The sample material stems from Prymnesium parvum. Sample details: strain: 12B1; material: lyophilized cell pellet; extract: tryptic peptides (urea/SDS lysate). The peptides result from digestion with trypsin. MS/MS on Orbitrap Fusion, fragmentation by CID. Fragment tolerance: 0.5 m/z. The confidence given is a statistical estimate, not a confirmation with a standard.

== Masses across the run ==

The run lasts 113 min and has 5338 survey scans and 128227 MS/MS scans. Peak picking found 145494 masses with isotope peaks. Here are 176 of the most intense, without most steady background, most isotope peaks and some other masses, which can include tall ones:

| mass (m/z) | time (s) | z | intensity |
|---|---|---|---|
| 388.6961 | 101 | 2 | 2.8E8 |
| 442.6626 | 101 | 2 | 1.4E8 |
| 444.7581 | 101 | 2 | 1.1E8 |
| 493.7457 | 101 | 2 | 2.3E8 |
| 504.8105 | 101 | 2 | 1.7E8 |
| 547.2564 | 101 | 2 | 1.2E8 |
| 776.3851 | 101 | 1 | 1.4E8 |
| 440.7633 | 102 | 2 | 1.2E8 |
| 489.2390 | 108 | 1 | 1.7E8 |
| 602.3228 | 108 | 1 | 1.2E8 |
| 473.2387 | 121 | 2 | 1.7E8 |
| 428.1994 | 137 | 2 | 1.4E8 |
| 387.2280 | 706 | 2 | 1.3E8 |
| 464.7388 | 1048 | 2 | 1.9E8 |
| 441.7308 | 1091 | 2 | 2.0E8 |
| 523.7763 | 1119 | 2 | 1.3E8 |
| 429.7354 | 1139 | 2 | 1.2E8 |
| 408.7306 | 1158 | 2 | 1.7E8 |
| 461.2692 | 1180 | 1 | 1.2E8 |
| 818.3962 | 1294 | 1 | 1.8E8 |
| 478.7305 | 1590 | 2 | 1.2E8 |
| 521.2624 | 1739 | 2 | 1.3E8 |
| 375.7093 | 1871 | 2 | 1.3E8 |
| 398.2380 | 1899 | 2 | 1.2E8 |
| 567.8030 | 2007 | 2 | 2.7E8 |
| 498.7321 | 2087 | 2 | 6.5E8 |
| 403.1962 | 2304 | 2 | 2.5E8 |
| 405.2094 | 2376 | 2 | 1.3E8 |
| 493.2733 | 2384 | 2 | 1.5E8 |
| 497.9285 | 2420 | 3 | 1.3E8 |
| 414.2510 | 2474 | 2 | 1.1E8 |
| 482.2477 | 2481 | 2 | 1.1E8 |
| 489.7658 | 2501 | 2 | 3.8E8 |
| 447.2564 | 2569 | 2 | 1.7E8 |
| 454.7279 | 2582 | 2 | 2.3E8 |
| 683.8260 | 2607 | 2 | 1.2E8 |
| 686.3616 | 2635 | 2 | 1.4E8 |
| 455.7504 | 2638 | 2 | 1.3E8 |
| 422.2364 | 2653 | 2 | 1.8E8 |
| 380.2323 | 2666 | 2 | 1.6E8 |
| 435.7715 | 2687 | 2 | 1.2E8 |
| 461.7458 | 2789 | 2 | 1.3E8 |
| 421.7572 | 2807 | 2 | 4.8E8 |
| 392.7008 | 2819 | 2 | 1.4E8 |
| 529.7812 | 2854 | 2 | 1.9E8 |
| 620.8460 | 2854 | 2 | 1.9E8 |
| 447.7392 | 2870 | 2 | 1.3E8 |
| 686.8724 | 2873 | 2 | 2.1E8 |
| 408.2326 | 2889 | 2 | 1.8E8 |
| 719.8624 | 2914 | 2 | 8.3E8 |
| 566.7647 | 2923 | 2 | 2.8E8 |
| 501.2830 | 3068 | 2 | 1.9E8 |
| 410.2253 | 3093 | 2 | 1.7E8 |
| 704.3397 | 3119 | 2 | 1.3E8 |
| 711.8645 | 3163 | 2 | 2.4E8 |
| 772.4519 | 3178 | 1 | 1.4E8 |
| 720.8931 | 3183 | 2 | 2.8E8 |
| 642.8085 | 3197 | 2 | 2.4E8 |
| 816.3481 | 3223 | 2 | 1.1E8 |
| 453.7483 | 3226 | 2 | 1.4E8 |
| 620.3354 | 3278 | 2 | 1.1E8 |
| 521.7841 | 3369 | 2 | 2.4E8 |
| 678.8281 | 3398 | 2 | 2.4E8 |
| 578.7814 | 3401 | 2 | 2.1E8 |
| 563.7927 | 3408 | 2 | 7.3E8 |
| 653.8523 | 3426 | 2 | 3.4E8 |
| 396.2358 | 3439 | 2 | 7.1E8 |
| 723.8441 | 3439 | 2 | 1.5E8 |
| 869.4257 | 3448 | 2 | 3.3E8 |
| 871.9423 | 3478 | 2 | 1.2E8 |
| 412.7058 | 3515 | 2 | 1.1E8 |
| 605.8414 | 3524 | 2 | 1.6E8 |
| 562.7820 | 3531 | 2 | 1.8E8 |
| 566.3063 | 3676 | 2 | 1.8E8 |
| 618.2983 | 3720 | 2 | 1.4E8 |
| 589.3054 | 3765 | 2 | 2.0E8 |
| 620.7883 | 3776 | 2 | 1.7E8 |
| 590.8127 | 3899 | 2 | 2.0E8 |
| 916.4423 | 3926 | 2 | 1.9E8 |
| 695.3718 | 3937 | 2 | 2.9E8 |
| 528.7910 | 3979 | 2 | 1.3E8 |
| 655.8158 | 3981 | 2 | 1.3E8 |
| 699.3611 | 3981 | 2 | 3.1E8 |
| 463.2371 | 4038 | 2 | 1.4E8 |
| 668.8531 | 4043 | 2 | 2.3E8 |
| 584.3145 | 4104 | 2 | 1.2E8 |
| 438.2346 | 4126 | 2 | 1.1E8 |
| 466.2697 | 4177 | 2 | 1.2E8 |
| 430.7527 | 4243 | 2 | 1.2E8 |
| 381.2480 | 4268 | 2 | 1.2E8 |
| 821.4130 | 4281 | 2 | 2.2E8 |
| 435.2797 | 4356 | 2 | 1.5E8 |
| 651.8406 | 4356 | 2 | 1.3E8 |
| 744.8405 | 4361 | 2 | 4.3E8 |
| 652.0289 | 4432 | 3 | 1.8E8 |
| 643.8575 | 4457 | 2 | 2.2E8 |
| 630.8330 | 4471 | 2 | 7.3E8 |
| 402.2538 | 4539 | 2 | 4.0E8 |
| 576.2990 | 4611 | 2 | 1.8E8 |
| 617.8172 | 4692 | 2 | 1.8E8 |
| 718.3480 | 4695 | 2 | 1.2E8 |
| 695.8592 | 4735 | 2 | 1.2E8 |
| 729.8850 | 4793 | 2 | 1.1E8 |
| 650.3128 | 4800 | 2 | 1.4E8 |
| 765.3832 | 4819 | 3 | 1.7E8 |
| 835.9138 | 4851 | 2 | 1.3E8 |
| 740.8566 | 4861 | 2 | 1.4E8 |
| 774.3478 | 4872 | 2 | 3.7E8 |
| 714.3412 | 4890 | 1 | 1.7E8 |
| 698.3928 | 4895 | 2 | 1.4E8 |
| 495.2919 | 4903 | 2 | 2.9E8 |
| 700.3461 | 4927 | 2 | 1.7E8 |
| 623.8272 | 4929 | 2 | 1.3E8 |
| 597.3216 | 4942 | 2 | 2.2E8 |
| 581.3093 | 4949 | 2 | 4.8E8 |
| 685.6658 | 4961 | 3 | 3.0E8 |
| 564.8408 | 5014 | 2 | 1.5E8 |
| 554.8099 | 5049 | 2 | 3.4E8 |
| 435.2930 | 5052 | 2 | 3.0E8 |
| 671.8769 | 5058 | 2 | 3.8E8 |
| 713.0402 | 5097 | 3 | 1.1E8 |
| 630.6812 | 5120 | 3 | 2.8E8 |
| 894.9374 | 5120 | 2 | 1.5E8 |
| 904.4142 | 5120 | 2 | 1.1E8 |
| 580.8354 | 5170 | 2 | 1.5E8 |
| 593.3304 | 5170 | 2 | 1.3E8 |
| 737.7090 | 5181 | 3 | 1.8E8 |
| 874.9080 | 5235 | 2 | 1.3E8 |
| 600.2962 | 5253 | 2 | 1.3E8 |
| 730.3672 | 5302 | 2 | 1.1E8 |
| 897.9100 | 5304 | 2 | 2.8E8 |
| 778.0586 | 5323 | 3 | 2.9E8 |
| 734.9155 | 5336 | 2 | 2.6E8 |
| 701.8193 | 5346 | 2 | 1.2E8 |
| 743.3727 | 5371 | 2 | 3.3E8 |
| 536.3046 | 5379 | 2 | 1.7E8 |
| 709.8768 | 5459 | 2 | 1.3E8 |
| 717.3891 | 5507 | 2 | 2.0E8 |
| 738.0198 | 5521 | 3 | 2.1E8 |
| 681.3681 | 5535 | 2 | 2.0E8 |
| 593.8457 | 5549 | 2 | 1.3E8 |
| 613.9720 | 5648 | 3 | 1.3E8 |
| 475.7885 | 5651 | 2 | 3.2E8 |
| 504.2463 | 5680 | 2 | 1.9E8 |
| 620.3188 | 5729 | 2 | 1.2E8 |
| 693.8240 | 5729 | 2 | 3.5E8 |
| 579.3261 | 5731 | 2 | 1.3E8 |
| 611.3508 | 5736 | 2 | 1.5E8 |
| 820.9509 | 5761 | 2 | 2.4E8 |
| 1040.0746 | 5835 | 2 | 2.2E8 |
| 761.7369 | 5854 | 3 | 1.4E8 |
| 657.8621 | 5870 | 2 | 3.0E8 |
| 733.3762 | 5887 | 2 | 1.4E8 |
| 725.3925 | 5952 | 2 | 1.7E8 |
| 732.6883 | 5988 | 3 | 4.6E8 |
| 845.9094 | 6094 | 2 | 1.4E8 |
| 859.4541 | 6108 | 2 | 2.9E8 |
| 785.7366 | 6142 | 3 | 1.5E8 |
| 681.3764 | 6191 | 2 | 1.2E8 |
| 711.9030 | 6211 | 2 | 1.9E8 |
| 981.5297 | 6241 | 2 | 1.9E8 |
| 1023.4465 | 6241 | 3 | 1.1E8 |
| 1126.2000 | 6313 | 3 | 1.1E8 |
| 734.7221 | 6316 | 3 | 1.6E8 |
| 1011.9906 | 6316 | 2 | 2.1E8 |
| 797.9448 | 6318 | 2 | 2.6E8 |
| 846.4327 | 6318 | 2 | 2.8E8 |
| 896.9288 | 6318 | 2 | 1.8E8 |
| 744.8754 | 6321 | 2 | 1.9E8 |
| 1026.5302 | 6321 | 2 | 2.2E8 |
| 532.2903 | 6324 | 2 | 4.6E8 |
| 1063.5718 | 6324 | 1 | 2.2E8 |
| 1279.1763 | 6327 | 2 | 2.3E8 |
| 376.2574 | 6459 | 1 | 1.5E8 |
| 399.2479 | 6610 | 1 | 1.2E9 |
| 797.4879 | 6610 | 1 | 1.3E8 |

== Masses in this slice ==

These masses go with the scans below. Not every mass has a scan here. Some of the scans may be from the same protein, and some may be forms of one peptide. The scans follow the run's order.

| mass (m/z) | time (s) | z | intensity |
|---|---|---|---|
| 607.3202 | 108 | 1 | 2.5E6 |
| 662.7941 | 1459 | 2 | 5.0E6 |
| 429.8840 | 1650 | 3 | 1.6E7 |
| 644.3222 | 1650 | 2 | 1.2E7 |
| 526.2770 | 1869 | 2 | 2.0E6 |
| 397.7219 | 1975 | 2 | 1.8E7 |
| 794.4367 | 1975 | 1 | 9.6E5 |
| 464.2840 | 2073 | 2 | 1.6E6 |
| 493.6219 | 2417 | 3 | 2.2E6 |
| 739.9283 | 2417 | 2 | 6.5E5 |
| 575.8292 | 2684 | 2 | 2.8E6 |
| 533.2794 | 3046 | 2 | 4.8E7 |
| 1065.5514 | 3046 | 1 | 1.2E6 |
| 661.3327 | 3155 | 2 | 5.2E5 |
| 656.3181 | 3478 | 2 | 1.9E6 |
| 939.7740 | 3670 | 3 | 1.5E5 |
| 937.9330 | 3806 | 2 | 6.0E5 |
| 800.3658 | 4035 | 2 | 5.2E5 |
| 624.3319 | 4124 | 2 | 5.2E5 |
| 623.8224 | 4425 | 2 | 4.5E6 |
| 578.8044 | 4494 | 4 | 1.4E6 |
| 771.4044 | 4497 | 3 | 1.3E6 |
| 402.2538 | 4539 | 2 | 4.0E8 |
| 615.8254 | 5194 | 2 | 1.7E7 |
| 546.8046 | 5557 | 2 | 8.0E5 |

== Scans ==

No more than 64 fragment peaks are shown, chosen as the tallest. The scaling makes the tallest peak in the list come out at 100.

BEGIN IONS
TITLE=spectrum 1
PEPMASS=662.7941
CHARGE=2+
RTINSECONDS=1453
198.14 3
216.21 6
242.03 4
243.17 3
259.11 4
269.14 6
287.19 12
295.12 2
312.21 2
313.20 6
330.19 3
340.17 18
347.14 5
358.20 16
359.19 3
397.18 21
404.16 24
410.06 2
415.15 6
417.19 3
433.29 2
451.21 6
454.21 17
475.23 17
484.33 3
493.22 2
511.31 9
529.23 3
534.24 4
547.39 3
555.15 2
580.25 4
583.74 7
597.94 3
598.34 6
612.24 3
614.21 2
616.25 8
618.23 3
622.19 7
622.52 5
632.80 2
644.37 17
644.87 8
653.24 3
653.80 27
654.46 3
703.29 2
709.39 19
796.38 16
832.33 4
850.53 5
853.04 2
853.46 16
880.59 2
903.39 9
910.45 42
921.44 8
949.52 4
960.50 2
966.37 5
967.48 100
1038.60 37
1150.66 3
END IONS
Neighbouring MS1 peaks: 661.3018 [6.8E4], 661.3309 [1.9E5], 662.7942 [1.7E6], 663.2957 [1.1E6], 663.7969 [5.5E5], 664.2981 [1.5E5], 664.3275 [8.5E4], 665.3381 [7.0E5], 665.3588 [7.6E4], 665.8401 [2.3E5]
Peak labels:
198.14	b_3-18
216.21	b_3
259.11	a_4
269.14	b_4-18
287.19	b_4
340.17	b_5-18
347.14	y_3
358.20	b_5
359.19	b_5 13C
397.18	b_6-18
404.16	y_4
415.15	b_6
454.21	b_7-18
475.23	y_5
484.33	y_11^2+
511.31	b_8-18
529.23	b_8
598.34	b_9-18
616.25	b_9
622.19	y_6
653.80	precursor-18^2+
703.29	b_10
709.39	y_7
796.38	y_8
832.33	b_11-18
850.53	b_11
853.46	y_9
903.39	b_12-18
910.45	y_10
921.44	b_12
949.52	y_11-18
960.50	b_13-18
967.48	y_11
1038.60	y_12
1150.66	b_15
Match: TGGAAGGGSSFAGGDR 99%
Protein: Uncharacterized protein (AB1Y20_008353, A0AB34IQU1)

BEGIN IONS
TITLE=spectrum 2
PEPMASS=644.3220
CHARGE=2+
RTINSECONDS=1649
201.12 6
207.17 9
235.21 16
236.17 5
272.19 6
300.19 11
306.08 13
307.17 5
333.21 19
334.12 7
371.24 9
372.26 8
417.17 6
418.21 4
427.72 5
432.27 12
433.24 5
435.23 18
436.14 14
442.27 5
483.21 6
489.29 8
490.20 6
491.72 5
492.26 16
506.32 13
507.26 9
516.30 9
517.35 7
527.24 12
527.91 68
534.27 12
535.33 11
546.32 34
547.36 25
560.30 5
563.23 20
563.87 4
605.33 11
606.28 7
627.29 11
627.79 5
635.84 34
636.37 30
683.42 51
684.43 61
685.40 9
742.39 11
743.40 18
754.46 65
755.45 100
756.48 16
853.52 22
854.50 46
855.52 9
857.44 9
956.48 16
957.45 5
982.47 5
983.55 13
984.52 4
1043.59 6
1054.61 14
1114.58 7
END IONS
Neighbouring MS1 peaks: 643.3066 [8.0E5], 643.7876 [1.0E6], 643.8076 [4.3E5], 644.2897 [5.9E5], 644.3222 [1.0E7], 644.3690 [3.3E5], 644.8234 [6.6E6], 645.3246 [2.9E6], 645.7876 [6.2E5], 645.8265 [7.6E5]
Peak labels:
207.17	a_2
235.21	b_2
306.08	b_3
333.21	y_3
417.17	b_4-18
432.27	y_4
435.23	b_4
491.72	y_9^2+
506.32	a_5
516.30	b_5-18
527.24	y_10^2+
534.27	b_5
546.32	y_5
605.33	b_6
683.42	y_6
742.39	b_7
754.46	y_7
853.52	y_8
982.47	y_9
Match: YAAEVAHNVSAR 99%
Protein: 60S ribosomal protein L32 (AB1Y20_016503, A0AB34ICY6)

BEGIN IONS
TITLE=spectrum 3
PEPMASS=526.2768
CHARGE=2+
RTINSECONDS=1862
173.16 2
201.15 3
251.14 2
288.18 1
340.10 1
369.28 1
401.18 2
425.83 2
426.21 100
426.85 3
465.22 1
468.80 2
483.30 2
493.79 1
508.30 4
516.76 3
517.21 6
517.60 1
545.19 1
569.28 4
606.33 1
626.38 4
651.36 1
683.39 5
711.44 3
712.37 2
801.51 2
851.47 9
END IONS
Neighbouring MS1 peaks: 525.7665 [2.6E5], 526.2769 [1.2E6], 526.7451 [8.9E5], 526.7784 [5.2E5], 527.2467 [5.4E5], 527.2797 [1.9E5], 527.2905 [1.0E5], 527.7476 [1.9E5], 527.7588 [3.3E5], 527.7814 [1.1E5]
Peak labels:
173.16	a_2
201.15	b_2
369.28	b_4
401.18	y_3
426.21	b_5
465.22	b_6-18
483.30	b_6
517.21	precursor-18^2+
569.28	y_5
626.38	y_6
651.36	b_8
683.39	y_7
851.47	y_9
Match: SLPAGGPAPER 99%
Protein: Uncharacterized protein (AB1Y20_008353, A0AB34IQU1)

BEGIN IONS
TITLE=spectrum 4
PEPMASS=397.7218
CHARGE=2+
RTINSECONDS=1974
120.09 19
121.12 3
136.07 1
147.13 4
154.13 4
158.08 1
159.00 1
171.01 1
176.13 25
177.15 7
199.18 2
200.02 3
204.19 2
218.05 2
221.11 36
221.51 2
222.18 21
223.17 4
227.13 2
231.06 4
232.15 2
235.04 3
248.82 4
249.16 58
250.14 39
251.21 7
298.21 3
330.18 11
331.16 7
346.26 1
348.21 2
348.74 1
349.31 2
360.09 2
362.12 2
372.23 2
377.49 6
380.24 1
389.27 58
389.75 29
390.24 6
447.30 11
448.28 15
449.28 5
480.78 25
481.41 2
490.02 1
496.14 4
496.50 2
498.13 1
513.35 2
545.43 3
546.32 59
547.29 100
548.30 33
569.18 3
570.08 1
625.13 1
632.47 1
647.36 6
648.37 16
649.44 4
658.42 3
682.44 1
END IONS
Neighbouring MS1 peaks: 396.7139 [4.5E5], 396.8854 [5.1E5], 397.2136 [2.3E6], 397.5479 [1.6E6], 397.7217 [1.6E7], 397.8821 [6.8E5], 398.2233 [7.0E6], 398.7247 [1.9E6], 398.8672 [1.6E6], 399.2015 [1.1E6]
Peak labels:
147.13	y_1
221.11	a_2
231.06	b_2-18
249.16	b_2
330.18	b_3-18
348.21	b_3
447.30	y_4
546.32	y_5
647.36	y_6
648.37	b_6
649.44	b_6 13C
Match: FTVSNVK 98%
Protein: 60S ribosomal protein L32 (AB1Y20_016503, A0AB34ICY6)

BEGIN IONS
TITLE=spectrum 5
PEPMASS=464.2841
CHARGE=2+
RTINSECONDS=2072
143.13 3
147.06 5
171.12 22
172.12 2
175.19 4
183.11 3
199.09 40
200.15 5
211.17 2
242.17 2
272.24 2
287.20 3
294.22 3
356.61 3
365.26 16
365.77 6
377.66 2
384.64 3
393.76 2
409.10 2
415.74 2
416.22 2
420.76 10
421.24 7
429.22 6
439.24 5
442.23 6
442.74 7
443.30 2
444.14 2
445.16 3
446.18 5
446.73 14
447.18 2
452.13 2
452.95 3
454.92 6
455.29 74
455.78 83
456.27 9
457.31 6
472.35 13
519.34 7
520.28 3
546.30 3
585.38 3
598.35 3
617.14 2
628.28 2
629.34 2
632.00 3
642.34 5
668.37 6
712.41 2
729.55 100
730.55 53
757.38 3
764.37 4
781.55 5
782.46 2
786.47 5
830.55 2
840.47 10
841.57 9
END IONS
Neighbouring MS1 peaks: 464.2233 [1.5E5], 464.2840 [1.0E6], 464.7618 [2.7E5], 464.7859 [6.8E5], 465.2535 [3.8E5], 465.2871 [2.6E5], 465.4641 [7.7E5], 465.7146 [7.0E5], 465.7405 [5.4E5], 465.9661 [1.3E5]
Peak labels:
147.06	y_1
171.12	a_2
199.09	b_2
365.26	y_6^2+
455.29	precursor-18^2+
519.34	y_4
520.28	y_4 13C
729.55	y_6
730.55	y_6 13C
781.55	b_7
782.46	b_7 13C
Match: PTPLPFKK 60%
Protein: 60S ribosomal protein L32 (AB1Y20_016503, A0AB34ICY6), if the peptide is right

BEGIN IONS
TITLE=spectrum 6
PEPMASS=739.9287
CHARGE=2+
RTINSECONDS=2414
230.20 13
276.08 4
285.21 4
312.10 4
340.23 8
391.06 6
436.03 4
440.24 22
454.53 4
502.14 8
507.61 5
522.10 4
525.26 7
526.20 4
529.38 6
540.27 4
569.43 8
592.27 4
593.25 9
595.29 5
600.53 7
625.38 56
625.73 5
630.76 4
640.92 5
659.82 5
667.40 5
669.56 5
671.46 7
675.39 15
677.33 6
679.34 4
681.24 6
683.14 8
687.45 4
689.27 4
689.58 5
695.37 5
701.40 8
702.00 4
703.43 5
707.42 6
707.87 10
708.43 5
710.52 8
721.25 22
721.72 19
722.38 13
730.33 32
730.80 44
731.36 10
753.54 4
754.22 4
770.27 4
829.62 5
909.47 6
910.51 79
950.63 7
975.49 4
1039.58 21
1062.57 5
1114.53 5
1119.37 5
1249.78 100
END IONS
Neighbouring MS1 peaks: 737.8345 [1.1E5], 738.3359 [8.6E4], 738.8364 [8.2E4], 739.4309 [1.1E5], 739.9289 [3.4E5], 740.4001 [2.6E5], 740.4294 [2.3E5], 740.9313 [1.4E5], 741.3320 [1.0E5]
Peak labels:
230.20	b_2
440.24	b_4
529.38	y_5
569.43	b_5
600.53	y_6
625.38	y_13^2+
671.46	y_7
689.58	y_14^2+
730.80	precursor-18^2+
910.51	y_10
950.63	b_10
1039.58	y_11
1249.78	y_13
Match: TKPIEPAAAAPITAK 99%
Protein: Uncharacterized protein (AB1Y20_008353, A0AB34IQU1)

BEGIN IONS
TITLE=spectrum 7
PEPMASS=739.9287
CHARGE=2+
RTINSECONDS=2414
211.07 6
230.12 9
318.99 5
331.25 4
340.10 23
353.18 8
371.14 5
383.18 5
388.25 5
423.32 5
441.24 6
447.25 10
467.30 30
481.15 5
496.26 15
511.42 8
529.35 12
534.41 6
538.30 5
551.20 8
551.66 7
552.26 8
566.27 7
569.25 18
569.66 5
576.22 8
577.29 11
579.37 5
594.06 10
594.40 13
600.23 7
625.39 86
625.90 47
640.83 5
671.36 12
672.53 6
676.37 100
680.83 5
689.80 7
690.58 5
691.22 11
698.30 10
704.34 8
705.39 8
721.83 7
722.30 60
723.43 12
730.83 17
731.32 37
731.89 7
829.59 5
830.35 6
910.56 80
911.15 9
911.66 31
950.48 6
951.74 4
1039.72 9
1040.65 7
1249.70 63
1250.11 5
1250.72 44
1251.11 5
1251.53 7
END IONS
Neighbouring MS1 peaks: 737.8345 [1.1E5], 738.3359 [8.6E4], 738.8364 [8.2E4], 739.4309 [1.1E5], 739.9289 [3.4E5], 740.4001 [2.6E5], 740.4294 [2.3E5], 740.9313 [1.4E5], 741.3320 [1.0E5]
The same precursor as scan 6 and at about the same time. The peaks in common include that scan's b_10, y_5, y_6, y_7, y_10, y_11, y_13 and y_13^2+.
Peak labels:
230.12	b_2
423.32	b_4-17
529.35	y_5
551.20	b_5-18
569.25	b_5
577.29	y_12^2+
600.23	y_6
625.39	y_13^2+
671.36	y_7
672.53	y_7 13C
731.32	precursor-18^2+
910.56	y_10
950.48	b_10
1039.72	y_11
1040.65	y_11 13C
1249.70	y_13
Match: TKPIEPAAAAPITAK 99%
Protein: Uncharacterized protein (AB1Y20_008353, A0AB34IQU1)

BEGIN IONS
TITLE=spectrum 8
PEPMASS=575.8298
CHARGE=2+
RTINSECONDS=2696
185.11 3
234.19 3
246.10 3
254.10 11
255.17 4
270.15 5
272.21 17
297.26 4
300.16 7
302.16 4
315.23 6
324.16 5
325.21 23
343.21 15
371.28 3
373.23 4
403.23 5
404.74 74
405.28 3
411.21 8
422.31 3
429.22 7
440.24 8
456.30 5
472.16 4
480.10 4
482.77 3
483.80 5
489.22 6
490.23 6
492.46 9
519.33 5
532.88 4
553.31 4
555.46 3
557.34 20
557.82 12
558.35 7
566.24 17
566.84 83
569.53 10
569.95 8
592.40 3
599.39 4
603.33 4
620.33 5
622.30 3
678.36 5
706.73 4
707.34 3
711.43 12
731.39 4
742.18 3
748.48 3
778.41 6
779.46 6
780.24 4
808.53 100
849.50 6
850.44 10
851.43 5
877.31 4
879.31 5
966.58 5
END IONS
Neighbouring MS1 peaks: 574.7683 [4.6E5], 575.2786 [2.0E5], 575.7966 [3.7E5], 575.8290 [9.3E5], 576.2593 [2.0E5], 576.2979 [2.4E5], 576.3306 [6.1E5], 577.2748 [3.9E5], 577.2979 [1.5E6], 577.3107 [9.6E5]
Peak labels:
185.11	b_2
246.10	y_2
254.10	b_3-18
272.21	b_3
315.23	a_4
325.21	b_4-18
343.21	b_4
404.74	y_8^2+
422.31	b_5-18
440.24	b_5
456.30	y_4
483.80	y_10^2+
557.34	y_5
566.84	precursor-18^2+
711.43	y_7
808.53	y_8
966.58	y_10
Match: LASAPPGTPIAR 99%
Protein: Uncharacterized protein (AB1Y20_008353, A0AB34IQU1)

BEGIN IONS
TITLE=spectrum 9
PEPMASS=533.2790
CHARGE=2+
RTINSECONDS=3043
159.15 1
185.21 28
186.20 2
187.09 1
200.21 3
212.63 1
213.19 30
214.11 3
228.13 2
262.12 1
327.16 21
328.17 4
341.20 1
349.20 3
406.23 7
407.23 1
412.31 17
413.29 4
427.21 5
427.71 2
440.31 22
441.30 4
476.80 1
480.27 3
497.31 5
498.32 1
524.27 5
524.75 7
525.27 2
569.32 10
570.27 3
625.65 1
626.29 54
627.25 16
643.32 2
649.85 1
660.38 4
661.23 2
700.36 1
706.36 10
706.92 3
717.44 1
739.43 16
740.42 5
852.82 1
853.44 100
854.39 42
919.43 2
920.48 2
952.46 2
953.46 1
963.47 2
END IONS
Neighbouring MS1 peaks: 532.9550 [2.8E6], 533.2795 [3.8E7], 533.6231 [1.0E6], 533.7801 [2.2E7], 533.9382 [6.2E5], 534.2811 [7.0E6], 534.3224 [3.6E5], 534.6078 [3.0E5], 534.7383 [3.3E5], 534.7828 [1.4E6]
Peak labels:
185.21	a_2
213.19	b_2
262.12	y_2
327.16	b_3
349.20	y_3
406.23	y_4
407.23	y_4 13C
412.31	a_4
427.21	y_8^2+
440.31	b_4
441.30	b_4 13C
480.27	b_5-17
497.31	b_5
498.32	b_5 13C
524.27	precursor-18^2+
569.32	y_5
570.27	y_5 13C
626.29	y_6
627.25	y_6 13C
643.32	b_6-17
660.38	b_6
661.23	b_6 13C
717.44	b_7
739.43	y_7
740.42	y_7 13C
853.44	y_8
854.39	y_8 13C
919.43	b_9
920.48	b_9 13C
952.46	y_9
953.46	y_9 13C
Match: LVNIGYGSDK 99%
Protein: 60S ribosomal protein L32 (AB1Y20_016503, A0AB34ICY6)

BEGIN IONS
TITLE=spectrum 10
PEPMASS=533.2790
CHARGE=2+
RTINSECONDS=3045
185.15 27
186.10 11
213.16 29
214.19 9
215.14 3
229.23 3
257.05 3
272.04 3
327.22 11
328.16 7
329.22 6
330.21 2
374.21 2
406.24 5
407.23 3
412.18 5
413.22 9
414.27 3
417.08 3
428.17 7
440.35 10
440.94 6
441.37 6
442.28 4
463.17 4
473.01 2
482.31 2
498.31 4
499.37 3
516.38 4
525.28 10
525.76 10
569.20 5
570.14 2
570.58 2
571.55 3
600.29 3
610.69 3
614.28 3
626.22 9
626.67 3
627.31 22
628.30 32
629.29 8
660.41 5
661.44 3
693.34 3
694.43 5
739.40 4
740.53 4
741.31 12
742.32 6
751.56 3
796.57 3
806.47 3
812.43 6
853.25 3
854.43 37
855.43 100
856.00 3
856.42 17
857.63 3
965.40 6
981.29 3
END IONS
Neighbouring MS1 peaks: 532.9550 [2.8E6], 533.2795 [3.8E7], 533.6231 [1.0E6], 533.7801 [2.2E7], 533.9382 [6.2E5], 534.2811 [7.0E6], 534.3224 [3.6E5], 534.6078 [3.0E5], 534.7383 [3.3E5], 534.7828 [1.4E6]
The same precursor as scan 9 and at about the same time. The peaks in common include that scan's b_2, b_3, b_4, b_6, y_4, y_5, y_6 and y_7.
Peak labels:
185.15	a_2
213.16	b_2
327.22	b_3
406.24	y_4
440.35	b_4
569.20	y_5
570.14	y_5 13C
626.22	y_6
660.41	b_6
739.40	y_7
Match: LVNIGYGSDK 99%
Protein: 60S ribosomal protein L32 (AB1Y20_016503, A0AB34ICY6)

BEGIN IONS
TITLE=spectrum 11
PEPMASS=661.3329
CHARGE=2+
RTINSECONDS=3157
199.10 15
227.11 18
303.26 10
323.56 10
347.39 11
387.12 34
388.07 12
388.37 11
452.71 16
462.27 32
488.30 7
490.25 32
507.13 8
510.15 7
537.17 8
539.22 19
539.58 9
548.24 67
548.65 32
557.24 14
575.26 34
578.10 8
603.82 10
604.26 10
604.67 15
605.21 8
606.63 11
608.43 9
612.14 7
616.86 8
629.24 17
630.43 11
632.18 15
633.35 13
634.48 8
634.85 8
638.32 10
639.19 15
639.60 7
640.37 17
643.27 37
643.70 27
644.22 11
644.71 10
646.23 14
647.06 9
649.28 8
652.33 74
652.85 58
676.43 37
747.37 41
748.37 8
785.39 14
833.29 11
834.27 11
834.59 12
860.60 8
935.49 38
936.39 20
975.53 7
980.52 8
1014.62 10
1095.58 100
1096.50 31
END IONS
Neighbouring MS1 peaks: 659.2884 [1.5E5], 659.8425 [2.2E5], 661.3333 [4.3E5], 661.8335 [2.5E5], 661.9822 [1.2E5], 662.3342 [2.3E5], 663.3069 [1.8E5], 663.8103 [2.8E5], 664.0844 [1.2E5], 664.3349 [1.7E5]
Peak labels:
199.10	a_2
227.11	b_2
387.12	b_3
388.07	b_3 13C
462.27	y_4
488.30	b_4
548.24	y_10^2+
557.24	b_5-18 or y_5-18
575.26	y_5 or b_5
646.23	b_6
652.33	precursor-18^2+
676.43	y_6
747.37	y_7
748.37	y_7 13C
834.27	y_8
860.60	b_8
935.49	y_9
936.39	y_9 13C
975.53	b_9
1095.58	y_10
1096.50	y_10 13C
Match: LIC[Carbamidomethyl]TSATLDAEK 99%
Protein: RNA helicase (AB1Y20_003379, A0AB34JER9)

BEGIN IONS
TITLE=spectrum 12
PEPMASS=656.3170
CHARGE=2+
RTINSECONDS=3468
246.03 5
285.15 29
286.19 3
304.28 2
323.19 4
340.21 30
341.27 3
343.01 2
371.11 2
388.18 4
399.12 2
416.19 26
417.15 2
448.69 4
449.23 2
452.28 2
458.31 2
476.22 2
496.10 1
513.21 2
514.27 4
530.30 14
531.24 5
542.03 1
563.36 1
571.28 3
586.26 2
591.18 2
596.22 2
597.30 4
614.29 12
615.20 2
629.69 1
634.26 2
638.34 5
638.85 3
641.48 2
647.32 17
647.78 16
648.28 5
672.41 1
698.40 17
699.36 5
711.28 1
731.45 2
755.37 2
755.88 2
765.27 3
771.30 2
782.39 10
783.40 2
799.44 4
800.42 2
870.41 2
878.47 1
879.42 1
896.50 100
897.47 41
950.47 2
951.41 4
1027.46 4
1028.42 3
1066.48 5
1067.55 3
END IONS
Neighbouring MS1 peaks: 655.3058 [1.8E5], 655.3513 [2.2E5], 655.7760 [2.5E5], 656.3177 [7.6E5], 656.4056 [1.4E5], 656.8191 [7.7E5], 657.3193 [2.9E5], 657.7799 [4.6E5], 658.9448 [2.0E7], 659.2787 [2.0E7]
Peak labels:
285.15	b_3
304.28	y_2
388.18	a_4
416.19	b_4
417.15	b_4 13C
448.69	y_8^2+
514.27	y_9^2+
530.30	y_4
531.24	y_4 13C
571.28	y_10^2+
596.22	b_6-18
597.30	b_6-17
614.29	b_6
615.20	b_6 13C
647.32	precursor-18^2+
698.40	y_6
699.36	y_6 13C
765.27	b_8-17
782.39	b_8
783.40	b_8 13C
799.44	y_7
800.42	y_7 13C
896.50	y_8
897.47	y_8 13C
1027.46	y_9
1028.42	y_9 13C
Match: GLNMPTPAPEER 99%
Protein: Uncharacterized protein (AB1Y20_008353, A0AB34IQU1)

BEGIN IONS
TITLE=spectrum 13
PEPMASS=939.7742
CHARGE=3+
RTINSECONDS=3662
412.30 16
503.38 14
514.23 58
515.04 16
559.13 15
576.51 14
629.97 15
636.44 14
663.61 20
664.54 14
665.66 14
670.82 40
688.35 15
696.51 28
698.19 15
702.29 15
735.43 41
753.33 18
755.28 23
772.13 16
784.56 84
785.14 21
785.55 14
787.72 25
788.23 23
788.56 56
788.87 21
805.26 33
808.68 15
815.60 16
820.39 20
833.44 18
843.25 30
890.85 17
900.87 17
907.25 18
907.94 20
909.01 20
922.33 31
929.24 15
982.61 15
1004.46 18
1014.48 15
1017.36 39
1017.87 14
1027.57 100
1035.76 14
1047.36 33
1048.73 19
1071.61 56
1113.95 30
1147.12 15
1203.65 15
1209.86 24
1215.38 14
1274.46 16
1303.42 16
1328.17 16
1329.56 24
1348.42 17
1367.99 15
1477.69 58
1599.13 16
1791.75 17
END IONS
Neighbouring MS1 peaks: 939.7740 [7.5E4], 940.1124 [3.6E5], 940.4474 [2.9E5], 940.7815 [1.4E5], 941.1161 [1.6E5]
Peak labels:
412.30	y_4
503.38	b_11^2+
559.13	y_5
670.82	y_14^2+
735.43	y_15^2+
784.56	y_8
788.23	b_16^2+
805.26	b_9
907.25	y_18^2+
1014.48	y_10
1017.36	b_21^2+
1071.61	y_11
1203.65	b_25^2+
1477.69	b_15
Match: GKPSPPLGAAEVEDEPTAGDDPGAM[Oxidation]PAPK 80%; GKPSPPLGAAEVEDEPTAGDDP[Oxidation]GAMPAPK 10%
Protein: Protein kinase domain-containing protein (AB1Y20_003162, A0AB34JDT4)

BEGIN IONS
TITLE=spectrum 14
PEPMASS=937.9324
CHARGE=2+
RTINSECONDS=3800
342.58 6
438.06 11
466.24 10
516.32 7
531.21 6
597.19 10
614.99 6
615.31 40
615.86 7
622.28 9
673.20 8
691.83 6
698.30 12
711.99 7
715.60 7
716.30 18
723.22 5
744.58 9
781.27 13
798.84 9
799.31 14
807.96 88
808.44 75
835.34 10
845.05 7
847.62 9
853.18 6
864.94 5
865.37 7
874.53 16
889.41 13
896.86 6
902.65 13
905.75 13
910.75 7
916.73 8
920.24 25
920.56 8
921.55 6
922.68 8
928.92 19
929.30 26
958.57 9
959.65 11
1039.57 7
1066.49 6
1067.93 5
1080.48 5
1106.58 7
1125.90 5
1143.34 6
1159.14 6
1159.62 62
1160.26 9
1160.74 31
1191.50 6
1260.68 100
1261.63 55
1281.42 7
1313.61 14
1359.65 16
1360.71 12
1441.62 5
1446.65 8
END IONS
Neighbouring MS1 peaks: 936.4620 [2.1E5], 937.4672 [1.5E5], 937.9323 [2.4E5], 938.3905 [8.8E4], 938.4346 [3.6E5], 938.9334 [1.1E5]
Peak labels:
516.32	b_5
597.19	b_6-18
615.31	b_6
698.30	b_7-18
716.30	b_7
807.96	y_16^2+
928.92	precursor-18^2+
1159.62	y_11
1260.68	y_12
1261.63	y_12 13C
1359.65	y_13
1360.71	y_13 13C
Match: MEPSAVTPEEEEAGGITK 90%
Protein: Protein kinase domain-containing protein (AB1Y20_003162, A0AB34JDT4)

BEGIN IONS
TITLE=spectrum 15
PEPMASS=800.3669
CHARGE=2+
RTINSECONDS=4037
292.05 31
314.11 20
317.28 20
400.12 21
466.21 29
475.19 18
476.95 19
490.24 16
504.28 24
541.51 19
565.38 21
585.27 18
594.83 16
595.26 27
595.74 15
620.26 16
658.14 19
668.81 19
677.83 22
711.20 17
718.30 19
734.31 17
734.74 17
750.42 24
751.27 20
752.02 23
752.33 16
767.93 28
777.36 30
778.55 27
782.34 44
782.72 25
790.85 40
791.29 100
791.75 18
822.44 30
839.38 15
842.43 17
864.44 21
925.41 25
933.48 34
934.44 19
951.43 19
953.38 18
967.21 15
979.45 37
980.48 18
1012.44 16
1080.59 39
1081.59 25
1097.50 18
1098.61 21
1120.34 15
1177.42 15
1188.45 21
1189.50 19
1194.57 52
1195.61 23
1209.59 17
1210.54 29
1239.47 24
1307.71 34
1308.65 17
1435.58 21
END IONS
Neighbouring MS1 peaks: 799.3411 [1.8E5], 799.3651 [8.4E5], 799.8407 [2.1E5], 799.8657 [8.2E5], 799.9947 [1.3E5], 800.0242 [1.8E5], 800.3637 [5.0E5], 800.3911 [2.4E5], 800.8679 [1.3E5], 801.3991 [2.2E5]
Peak labels:
292.05	b_2
317.28	y_3
490.24	y_9^2+
565.38	y_5
620.26	b_5
718.30	b_6-17
734.31	y_13^2+
750.42	y_7
791.29	precursor-18^2+
864.44	y_8
979.45	y_9
980.48	y_9 13C
1080.59	y_10
1081.59	y_10 13C
1194.57	y_11
1195.61	y_11 13C
1307.71	y_12
1308.65	y_12 13C
1435.58	b_13-17
Match: MC[Carbamidomethyl]INTDNGQTFAVK at M+1 99%
Protein: Protein kinase domain-containing protein (AB1Y20_003162, A0AB34JDT4)

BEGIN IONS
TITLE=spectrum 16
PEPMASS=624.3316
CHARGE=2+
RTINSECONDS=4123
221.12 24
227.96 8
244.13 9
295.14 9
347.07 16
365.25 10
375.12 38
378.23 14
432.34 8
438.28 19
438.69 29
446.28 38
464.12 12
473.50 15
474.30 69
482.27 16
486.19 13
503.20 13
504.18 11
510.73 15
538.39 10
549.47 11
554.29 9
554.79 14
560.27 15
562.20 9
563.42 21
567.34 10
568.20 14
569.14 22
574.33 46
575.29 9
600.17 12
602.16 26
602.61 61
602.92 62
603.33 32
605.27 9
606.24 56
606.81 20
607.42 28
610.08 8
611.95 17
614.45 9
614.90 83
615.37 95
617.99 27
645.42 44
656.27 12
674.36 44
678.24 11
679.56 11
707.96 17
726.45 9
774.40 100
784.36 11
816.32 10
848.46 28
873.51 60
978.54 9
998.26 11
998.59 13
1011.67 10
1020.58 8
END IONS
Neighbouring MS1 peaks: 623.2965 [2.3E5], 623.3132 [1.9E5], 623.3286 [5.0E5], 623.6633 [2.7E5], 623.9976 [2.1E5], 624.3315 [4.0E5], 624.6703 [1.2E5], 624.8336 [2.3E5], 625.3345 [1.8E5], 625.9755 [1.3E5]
Peak labels:
375.12	b_4
378.23	y_4
446.28	a_5
474.30	b_5
567.34	y_11^2+
574.33	y_6
575.29	y_6 13C
603.33	b_6
615.37	precursor-18^2+
645.42	y_7
656.27	b_7-18
674.36	b_7
774.40	y_8
873.51	y_9
1020.58	y_10
Match: GGLFVEAPVSGSK 99%
Protein: 3-hydroxyisobutyrate dehydrogenase (AB1Y20_000380, A0AB34K7S3)

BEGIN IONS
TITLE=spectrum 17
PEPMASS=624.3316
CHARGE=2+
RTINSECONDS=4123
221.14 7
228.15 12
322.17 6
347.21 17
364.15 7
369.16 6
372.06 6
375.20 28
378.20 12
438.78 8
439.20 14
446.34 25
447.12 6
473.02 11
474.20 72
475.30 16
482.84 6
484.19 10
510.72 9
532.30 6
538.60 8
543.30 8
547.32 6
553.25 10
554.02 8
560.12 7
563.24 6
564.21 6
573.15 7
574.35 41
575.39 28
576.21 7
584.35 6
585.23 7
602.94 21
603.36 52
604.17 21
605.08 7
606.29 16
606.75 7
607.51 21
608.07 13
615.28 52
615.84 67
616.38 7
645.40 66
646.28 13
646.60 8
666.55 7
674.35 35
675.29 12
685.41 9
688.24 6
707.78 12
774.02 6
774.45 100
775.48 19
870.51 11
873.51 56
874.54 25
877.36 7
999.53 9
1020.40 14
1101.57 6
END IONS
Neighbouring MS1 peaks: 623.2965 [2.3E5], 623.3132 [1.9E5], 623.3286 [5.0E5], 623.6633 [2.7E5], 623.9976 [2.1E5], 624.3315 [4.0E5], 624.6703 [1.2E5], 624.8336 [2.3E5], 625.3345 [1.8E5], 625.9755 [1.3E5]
The same precursor as scan 16 and at about the same time. The peaks in common include that scan's b_6, b_7, y_4, y_6, y_7, y_8, y_9 and y_10.
Peak labels:
228.15	b_3
347.21	a_4
375.20	b_4
378.20	y_4
446.34	a_5
474.20	b_5
475.30	b_5 13C
510.72	y_10^2+
574.35	y_6
585.23	b_6-18
603.36	b_6
604.17	b_6 13C
615.28	precursor-18^2+
645.40	y_7
646.28	y_7 13C
674.35	b_7
675.29	b_7 13C
774.45	y_8
775.48	y_8 13C
870.51	b_9
873.51	y_9
874.54	y_9 13C
1020.40	y_10
1101.57	b_12
Match: GGLFVEAPVSGSK 99%
Protein: 3-hydroxyisobutyrate dehydrogenase (AB1Y20_000380, A0AB34K7S3)

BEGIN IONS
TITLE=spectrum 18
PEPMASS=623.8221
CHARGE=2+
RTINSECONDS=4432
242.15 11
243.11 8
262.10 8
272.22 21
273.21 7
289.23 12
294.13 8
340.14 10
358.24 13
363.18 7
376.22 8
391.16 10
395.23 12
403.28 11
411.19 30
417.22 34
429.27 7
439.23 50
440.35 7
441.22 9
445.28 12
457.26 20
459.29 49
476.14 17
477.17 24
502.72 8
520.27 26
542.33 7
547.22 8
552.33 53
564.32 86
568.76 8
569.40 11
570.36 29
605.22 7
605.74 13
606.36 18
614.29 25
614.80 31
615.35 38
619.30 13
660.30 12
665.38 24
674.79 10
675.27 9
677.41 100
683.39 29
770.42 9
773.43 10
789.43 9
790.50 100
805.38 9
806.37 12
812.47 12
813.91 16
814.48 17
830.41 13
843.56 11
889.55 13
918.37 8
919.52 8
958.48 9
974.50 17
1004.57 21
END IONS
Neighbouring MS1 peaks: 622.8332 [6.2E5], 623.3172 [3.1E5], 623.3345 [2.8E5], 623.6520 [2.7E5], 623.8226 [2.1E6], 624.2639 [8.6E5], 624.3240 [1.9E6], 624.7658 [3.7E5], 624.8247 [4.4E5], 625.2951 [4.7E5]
Peak labels:
272.22	y_2-17
289.23	y_2
340.14	b_3-18
358.24	b_3
417.22	y_3
429.27	a_4
439.23	b_4-18
440.35	b_4-18 13C
445.28	y_7^2+
457.26	b_4
502.72	y_8^2+
542.33	a_5
547.22	y_4-17
552.33	b_5-18
564.32	y_4
570.36	b_5
614.80	precursor-18^2+
665.38	b_6-18
677.41	y_5
683.39	b_6
773.43	y_6-17
790.50	y_6
812.47	b_7-18
830.41	b_7
889.55	y_7
958.48	b_8
1004.57	y_8
Match: ELDVLLM[Oxidation]QNR 99%
Protein: 60S ribosomal protein L32 (AB1Y20_016503, A0AB34ICY6)

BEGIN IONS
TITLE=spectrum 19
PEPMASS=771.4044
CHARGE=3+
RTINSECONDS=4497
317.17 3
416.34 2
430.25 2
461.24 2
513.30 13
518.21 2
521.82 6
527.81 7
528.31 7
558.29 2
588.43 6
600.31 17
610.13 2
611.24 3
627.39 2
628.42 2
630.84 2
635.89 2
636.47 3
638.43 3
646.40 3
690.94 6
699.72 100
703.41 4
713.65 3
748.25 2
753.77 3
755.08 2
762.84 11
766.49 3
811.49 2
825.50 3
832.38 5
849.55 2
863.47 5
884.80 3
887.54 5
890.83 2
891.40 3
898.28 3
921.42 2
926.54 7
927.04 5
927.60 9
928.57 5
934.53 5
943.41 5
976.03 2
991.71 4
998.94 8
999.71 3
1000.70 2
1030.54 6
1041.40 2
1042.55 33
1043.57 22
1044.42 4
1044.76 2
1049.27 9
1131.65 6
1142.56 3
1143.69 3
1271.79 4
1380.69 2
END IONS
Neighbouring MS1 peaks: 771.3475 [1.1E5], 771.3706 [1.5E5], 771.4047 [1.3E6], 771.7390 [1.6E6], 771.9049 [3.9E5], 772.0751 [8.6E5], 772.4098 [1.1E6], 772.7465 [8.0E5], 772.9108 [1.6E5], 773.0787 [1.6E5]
Peak labels:
317.17	y_3
461.24	b_4
518.21	b_5
588.43	y_6
635.89	b_13^2+
646.40	b_7
699.72	y_21^3+
703.41	y_7
832.38	y_8
898.28	y_18^2+
926.54	y_19^2+
927.60	y_9-18
1042.55	y_10
1043.57	y_10 13C
1142.56	b_12
1271.79	y_12
Match: TDPFGGAKPVATKPIEDGVDGLK 99%
Protein: Uncharacterized protein (AB1Y20_008353, A0AB34IQU1)

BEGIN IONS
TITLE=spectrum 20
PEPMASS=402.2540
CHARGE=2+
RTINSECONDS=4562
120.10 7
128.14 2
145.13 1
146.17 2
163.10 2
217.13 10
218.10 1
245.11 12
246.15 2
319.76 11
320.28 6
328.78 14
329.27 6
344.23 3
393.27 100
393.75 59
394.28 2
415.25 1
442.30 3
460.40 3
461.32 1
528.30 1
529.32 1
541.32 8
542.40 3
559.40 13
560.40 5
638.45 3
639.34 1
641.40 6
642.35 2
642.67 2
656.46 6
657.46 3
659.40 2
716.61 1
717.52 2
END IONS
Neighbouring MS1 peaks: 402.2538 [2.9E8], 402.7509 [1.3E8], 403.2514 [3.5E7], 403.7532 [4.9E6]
Peak labels: no ion series assigned
Match: no confident match

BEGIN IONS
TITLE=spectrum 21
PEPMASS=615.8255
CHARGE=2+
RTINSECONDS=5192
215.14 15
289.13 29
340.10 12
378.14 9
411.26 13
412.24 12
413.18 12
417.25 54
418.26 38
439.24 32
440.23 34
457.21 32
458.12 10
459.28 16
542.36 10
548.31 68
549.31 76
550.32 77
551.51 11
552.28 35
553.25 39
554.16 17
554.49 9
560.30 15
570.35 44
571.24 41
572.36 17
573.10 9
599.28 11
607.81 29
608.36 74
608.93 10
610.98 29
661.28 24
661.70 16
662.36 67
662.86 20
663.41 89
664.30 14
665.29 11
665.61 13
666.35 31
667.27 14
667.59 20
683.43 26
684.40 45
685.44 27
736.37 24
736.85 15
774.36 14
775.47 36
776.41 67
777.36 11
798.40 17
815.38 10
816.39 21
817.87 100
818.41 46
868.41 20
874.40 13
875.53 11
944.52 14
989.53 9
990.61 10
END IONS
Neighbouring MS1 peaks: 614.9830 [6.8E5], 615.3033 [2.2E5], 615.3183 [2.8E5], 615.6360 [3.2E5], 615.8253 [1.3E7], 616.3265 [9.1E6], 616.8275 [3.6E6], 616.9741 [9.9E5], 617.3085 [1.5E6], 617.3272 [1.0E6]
Relative to scan 18, this peptide measures about 15.99 Da lighter. Shared peaks include scan 18's b_4, b_5, b_6, y_2 and y_3. Moved by the same mass: scan 18's y_4 to 548.31, y_5 to 661.28, y_6 to 774.36.
Peak labels:
215.14	a_2
289.13	y_2
340.10	b_3-18
417.25	y_3
439.24	b_4-18
457.21	b_4
458.12	b_4 13C
542.36	a_5 or y_9-18^2+
548.31	y_4
552.28	b_5-18
570.35	b_5
661.28	y_5
683.43	b_6
774.36	y_6
Match: ELDVLLMQNR 99%
Protein: 60S ribosomal protein L32 (AB1Y20_016503, A0AB34ICY6)

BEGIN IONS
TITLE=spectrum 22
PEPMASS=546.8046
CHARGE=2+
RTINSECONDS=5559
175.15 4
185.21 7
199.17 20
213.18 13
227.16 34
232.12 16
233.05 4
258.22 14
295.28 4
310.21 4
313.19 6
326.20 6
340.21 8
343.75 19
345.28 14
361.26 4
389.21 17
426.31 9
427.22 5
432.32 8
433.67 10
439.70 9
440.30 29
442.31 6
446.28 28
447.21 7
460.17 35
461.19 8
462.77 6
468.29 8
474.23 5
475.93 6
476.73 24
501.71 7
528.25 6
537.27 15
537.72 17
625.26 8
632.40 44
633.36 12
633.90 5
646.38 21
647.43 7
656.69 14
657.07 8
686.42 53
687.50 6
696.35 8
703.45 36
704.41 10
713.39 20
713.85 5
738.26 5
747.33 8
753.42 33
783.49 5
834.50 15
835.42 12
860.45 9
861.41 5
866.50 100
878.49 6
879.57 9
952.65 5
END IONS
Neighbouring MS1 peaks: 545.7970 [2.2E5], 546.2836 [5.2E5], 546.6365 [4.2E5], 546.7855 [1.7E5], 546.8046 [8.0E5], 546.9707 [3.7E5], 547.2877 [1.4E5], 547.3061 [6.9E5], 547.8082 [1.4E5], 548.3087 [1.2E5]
Peak labels:
199.17	a_2
227.16	b_2
310.21	y_2
313.19	y_4^2+
340.21	b_3
468.29	b_5
537.72	precursor-18^2+
625.26	y_4
696.35	y_5
753.42	y_6
783.49	b_7
866.50	y_7
Match: LLLGAWEYK 99%
Protein: Uncharacterized protein (AB1Y20_021758, A0AB34JL51)

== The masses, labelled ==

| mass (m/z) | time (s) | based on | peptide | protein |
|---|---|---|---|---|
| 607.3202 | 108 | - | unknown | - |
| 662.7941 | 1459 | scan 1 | TGGAAGGGSSFAGGDR | Uncharacterized protein (A0AB34IQU1) |
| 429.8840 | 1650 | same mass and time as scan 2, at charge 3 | YAAEVAHNVSAR | 60S ribosomal protein L32 (A0AB34ICY6) |
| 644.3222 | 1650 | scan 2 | YAAEVAHNVSAR | 60S ribosomal protein L32 (A0AB34ICY6) |
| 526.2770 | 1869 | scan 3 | SLPAGGPAPER | Uncharacterized protein (A0AB34IQU1) |
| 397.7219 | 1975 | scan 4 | FTVSNVK | 60S ribosomal protein L32 (A0AB34ICY6) |
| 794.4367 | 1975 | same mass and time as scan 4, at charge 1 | FTVSNVK | 60S ribosomal protein L32 (A0AB34ICY6) |
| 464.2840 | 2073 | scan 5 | PTPLPFKK (uncertain) | 60S ribosomal protein L32 (A0AB34ICY6), if the peptide is right |
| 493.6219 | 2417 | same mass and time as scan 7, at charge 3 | TKPIEPAAAAPITAK | Uncharacterized protein (A0AB34IQU1) |
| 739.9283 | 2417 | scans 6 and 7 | TKPIEPAAAAPITAK | Uncharacterized protein (A0AB34IQU1) |
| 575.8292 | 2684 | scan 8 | LASAPPGTPIAR | Uncharacterized protein (A0AB34IQU1) |
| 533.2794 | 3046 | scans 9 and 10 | LVNIGYGSDK | 60S ribosomal protein L32 (A0AB34ICY6) |
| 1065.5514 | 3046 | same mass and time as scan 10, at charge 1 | LVNIGYGSDK | 60S ribosomal protein L32 (A0AB34ICY6) |
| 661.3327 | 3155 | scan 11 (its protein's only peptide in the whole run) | LIC[Carbamidomethyl]TSATLDAEK | RNA helicase (A0AB34JER9) (rests on one peptide) |
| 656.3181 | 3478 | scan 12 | GLNMPTPAPEER | Uncharacterized protein (A0AB34IQU1) |
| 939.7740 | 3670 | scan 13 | GKPSPPLGAAEVEDEPTAGDDPGAM[Oxidation]PAPK (site uncertain) | Protein kinase domain-containing protein (A0AB34JDT4) |
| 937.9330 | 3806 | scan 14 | MEPSAVTPEEEEAGGITK | Protein kinase domain-containing protein (A0AB34JDT4) |
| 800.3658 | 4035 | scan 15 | MC[Carbamidomethyl]INTDNGQTFAVK at M+1 | Protein kinase domain-containing protein (A0AB34JDT4) |
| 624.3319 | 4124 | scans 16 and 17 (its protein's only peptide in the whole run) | GGLFVEAPVSGSK | 3-hydroxyisobutyrate dehydrogenase (A0AB34K7S3) (rests on one peptide) |
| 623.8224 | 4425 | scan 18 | ELDVLLM[Oxidation]QNR | 60S ribosomal protein L32 (A0AB34ICY6) |
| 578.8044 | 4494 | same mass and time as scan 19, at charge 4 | TDPFGGAKPVATKPIEDGVDGLK | Uncharacterized protein (A0AB34IQU1) |
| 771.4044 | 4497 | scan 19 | TDPFGGAKPVATKPIEDGVDGLK | Uncharacterized protein (A0AB34IQU1) |
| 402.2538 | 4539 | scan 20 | unknown | - |
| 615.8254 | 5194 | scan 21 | ELDVLLMQNR | 60S ribosomal protein L32 (A0AB34ICY6) |
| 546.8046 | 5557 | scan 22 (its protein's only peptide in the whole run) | LLLGAWEYK | Uncharacterized protein (A0AB34JL51) (rests on one peptide) |

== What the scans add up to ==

- Scans 1, 3, 6, 7, 8, 12 and 19: 6 peptides of Uncharacterized protein (AB1Y20_008353, A0AB34IQU1). These scans cover residues 83-98, 168-179, 263-273 and 282-331 of its 331 residues.
- Scans 2, 4, 9, 10, 18 and 21: 4 peptides of 60S ribosomal protein L32 (AB1Y20_016503, A0AB34ICY6). These scans cover residues 53-62, 75-91 and 93-104 of its 133 residues. Scan 5 may belong here too.
- Scans 13, 14 and 15: 3 peptides of Protein kinase domain-containing protein (AB1Y20_003162, A0AB34JDT4). These scans cover residues 64-92, 201-214 and 599-616 of its 776 residues.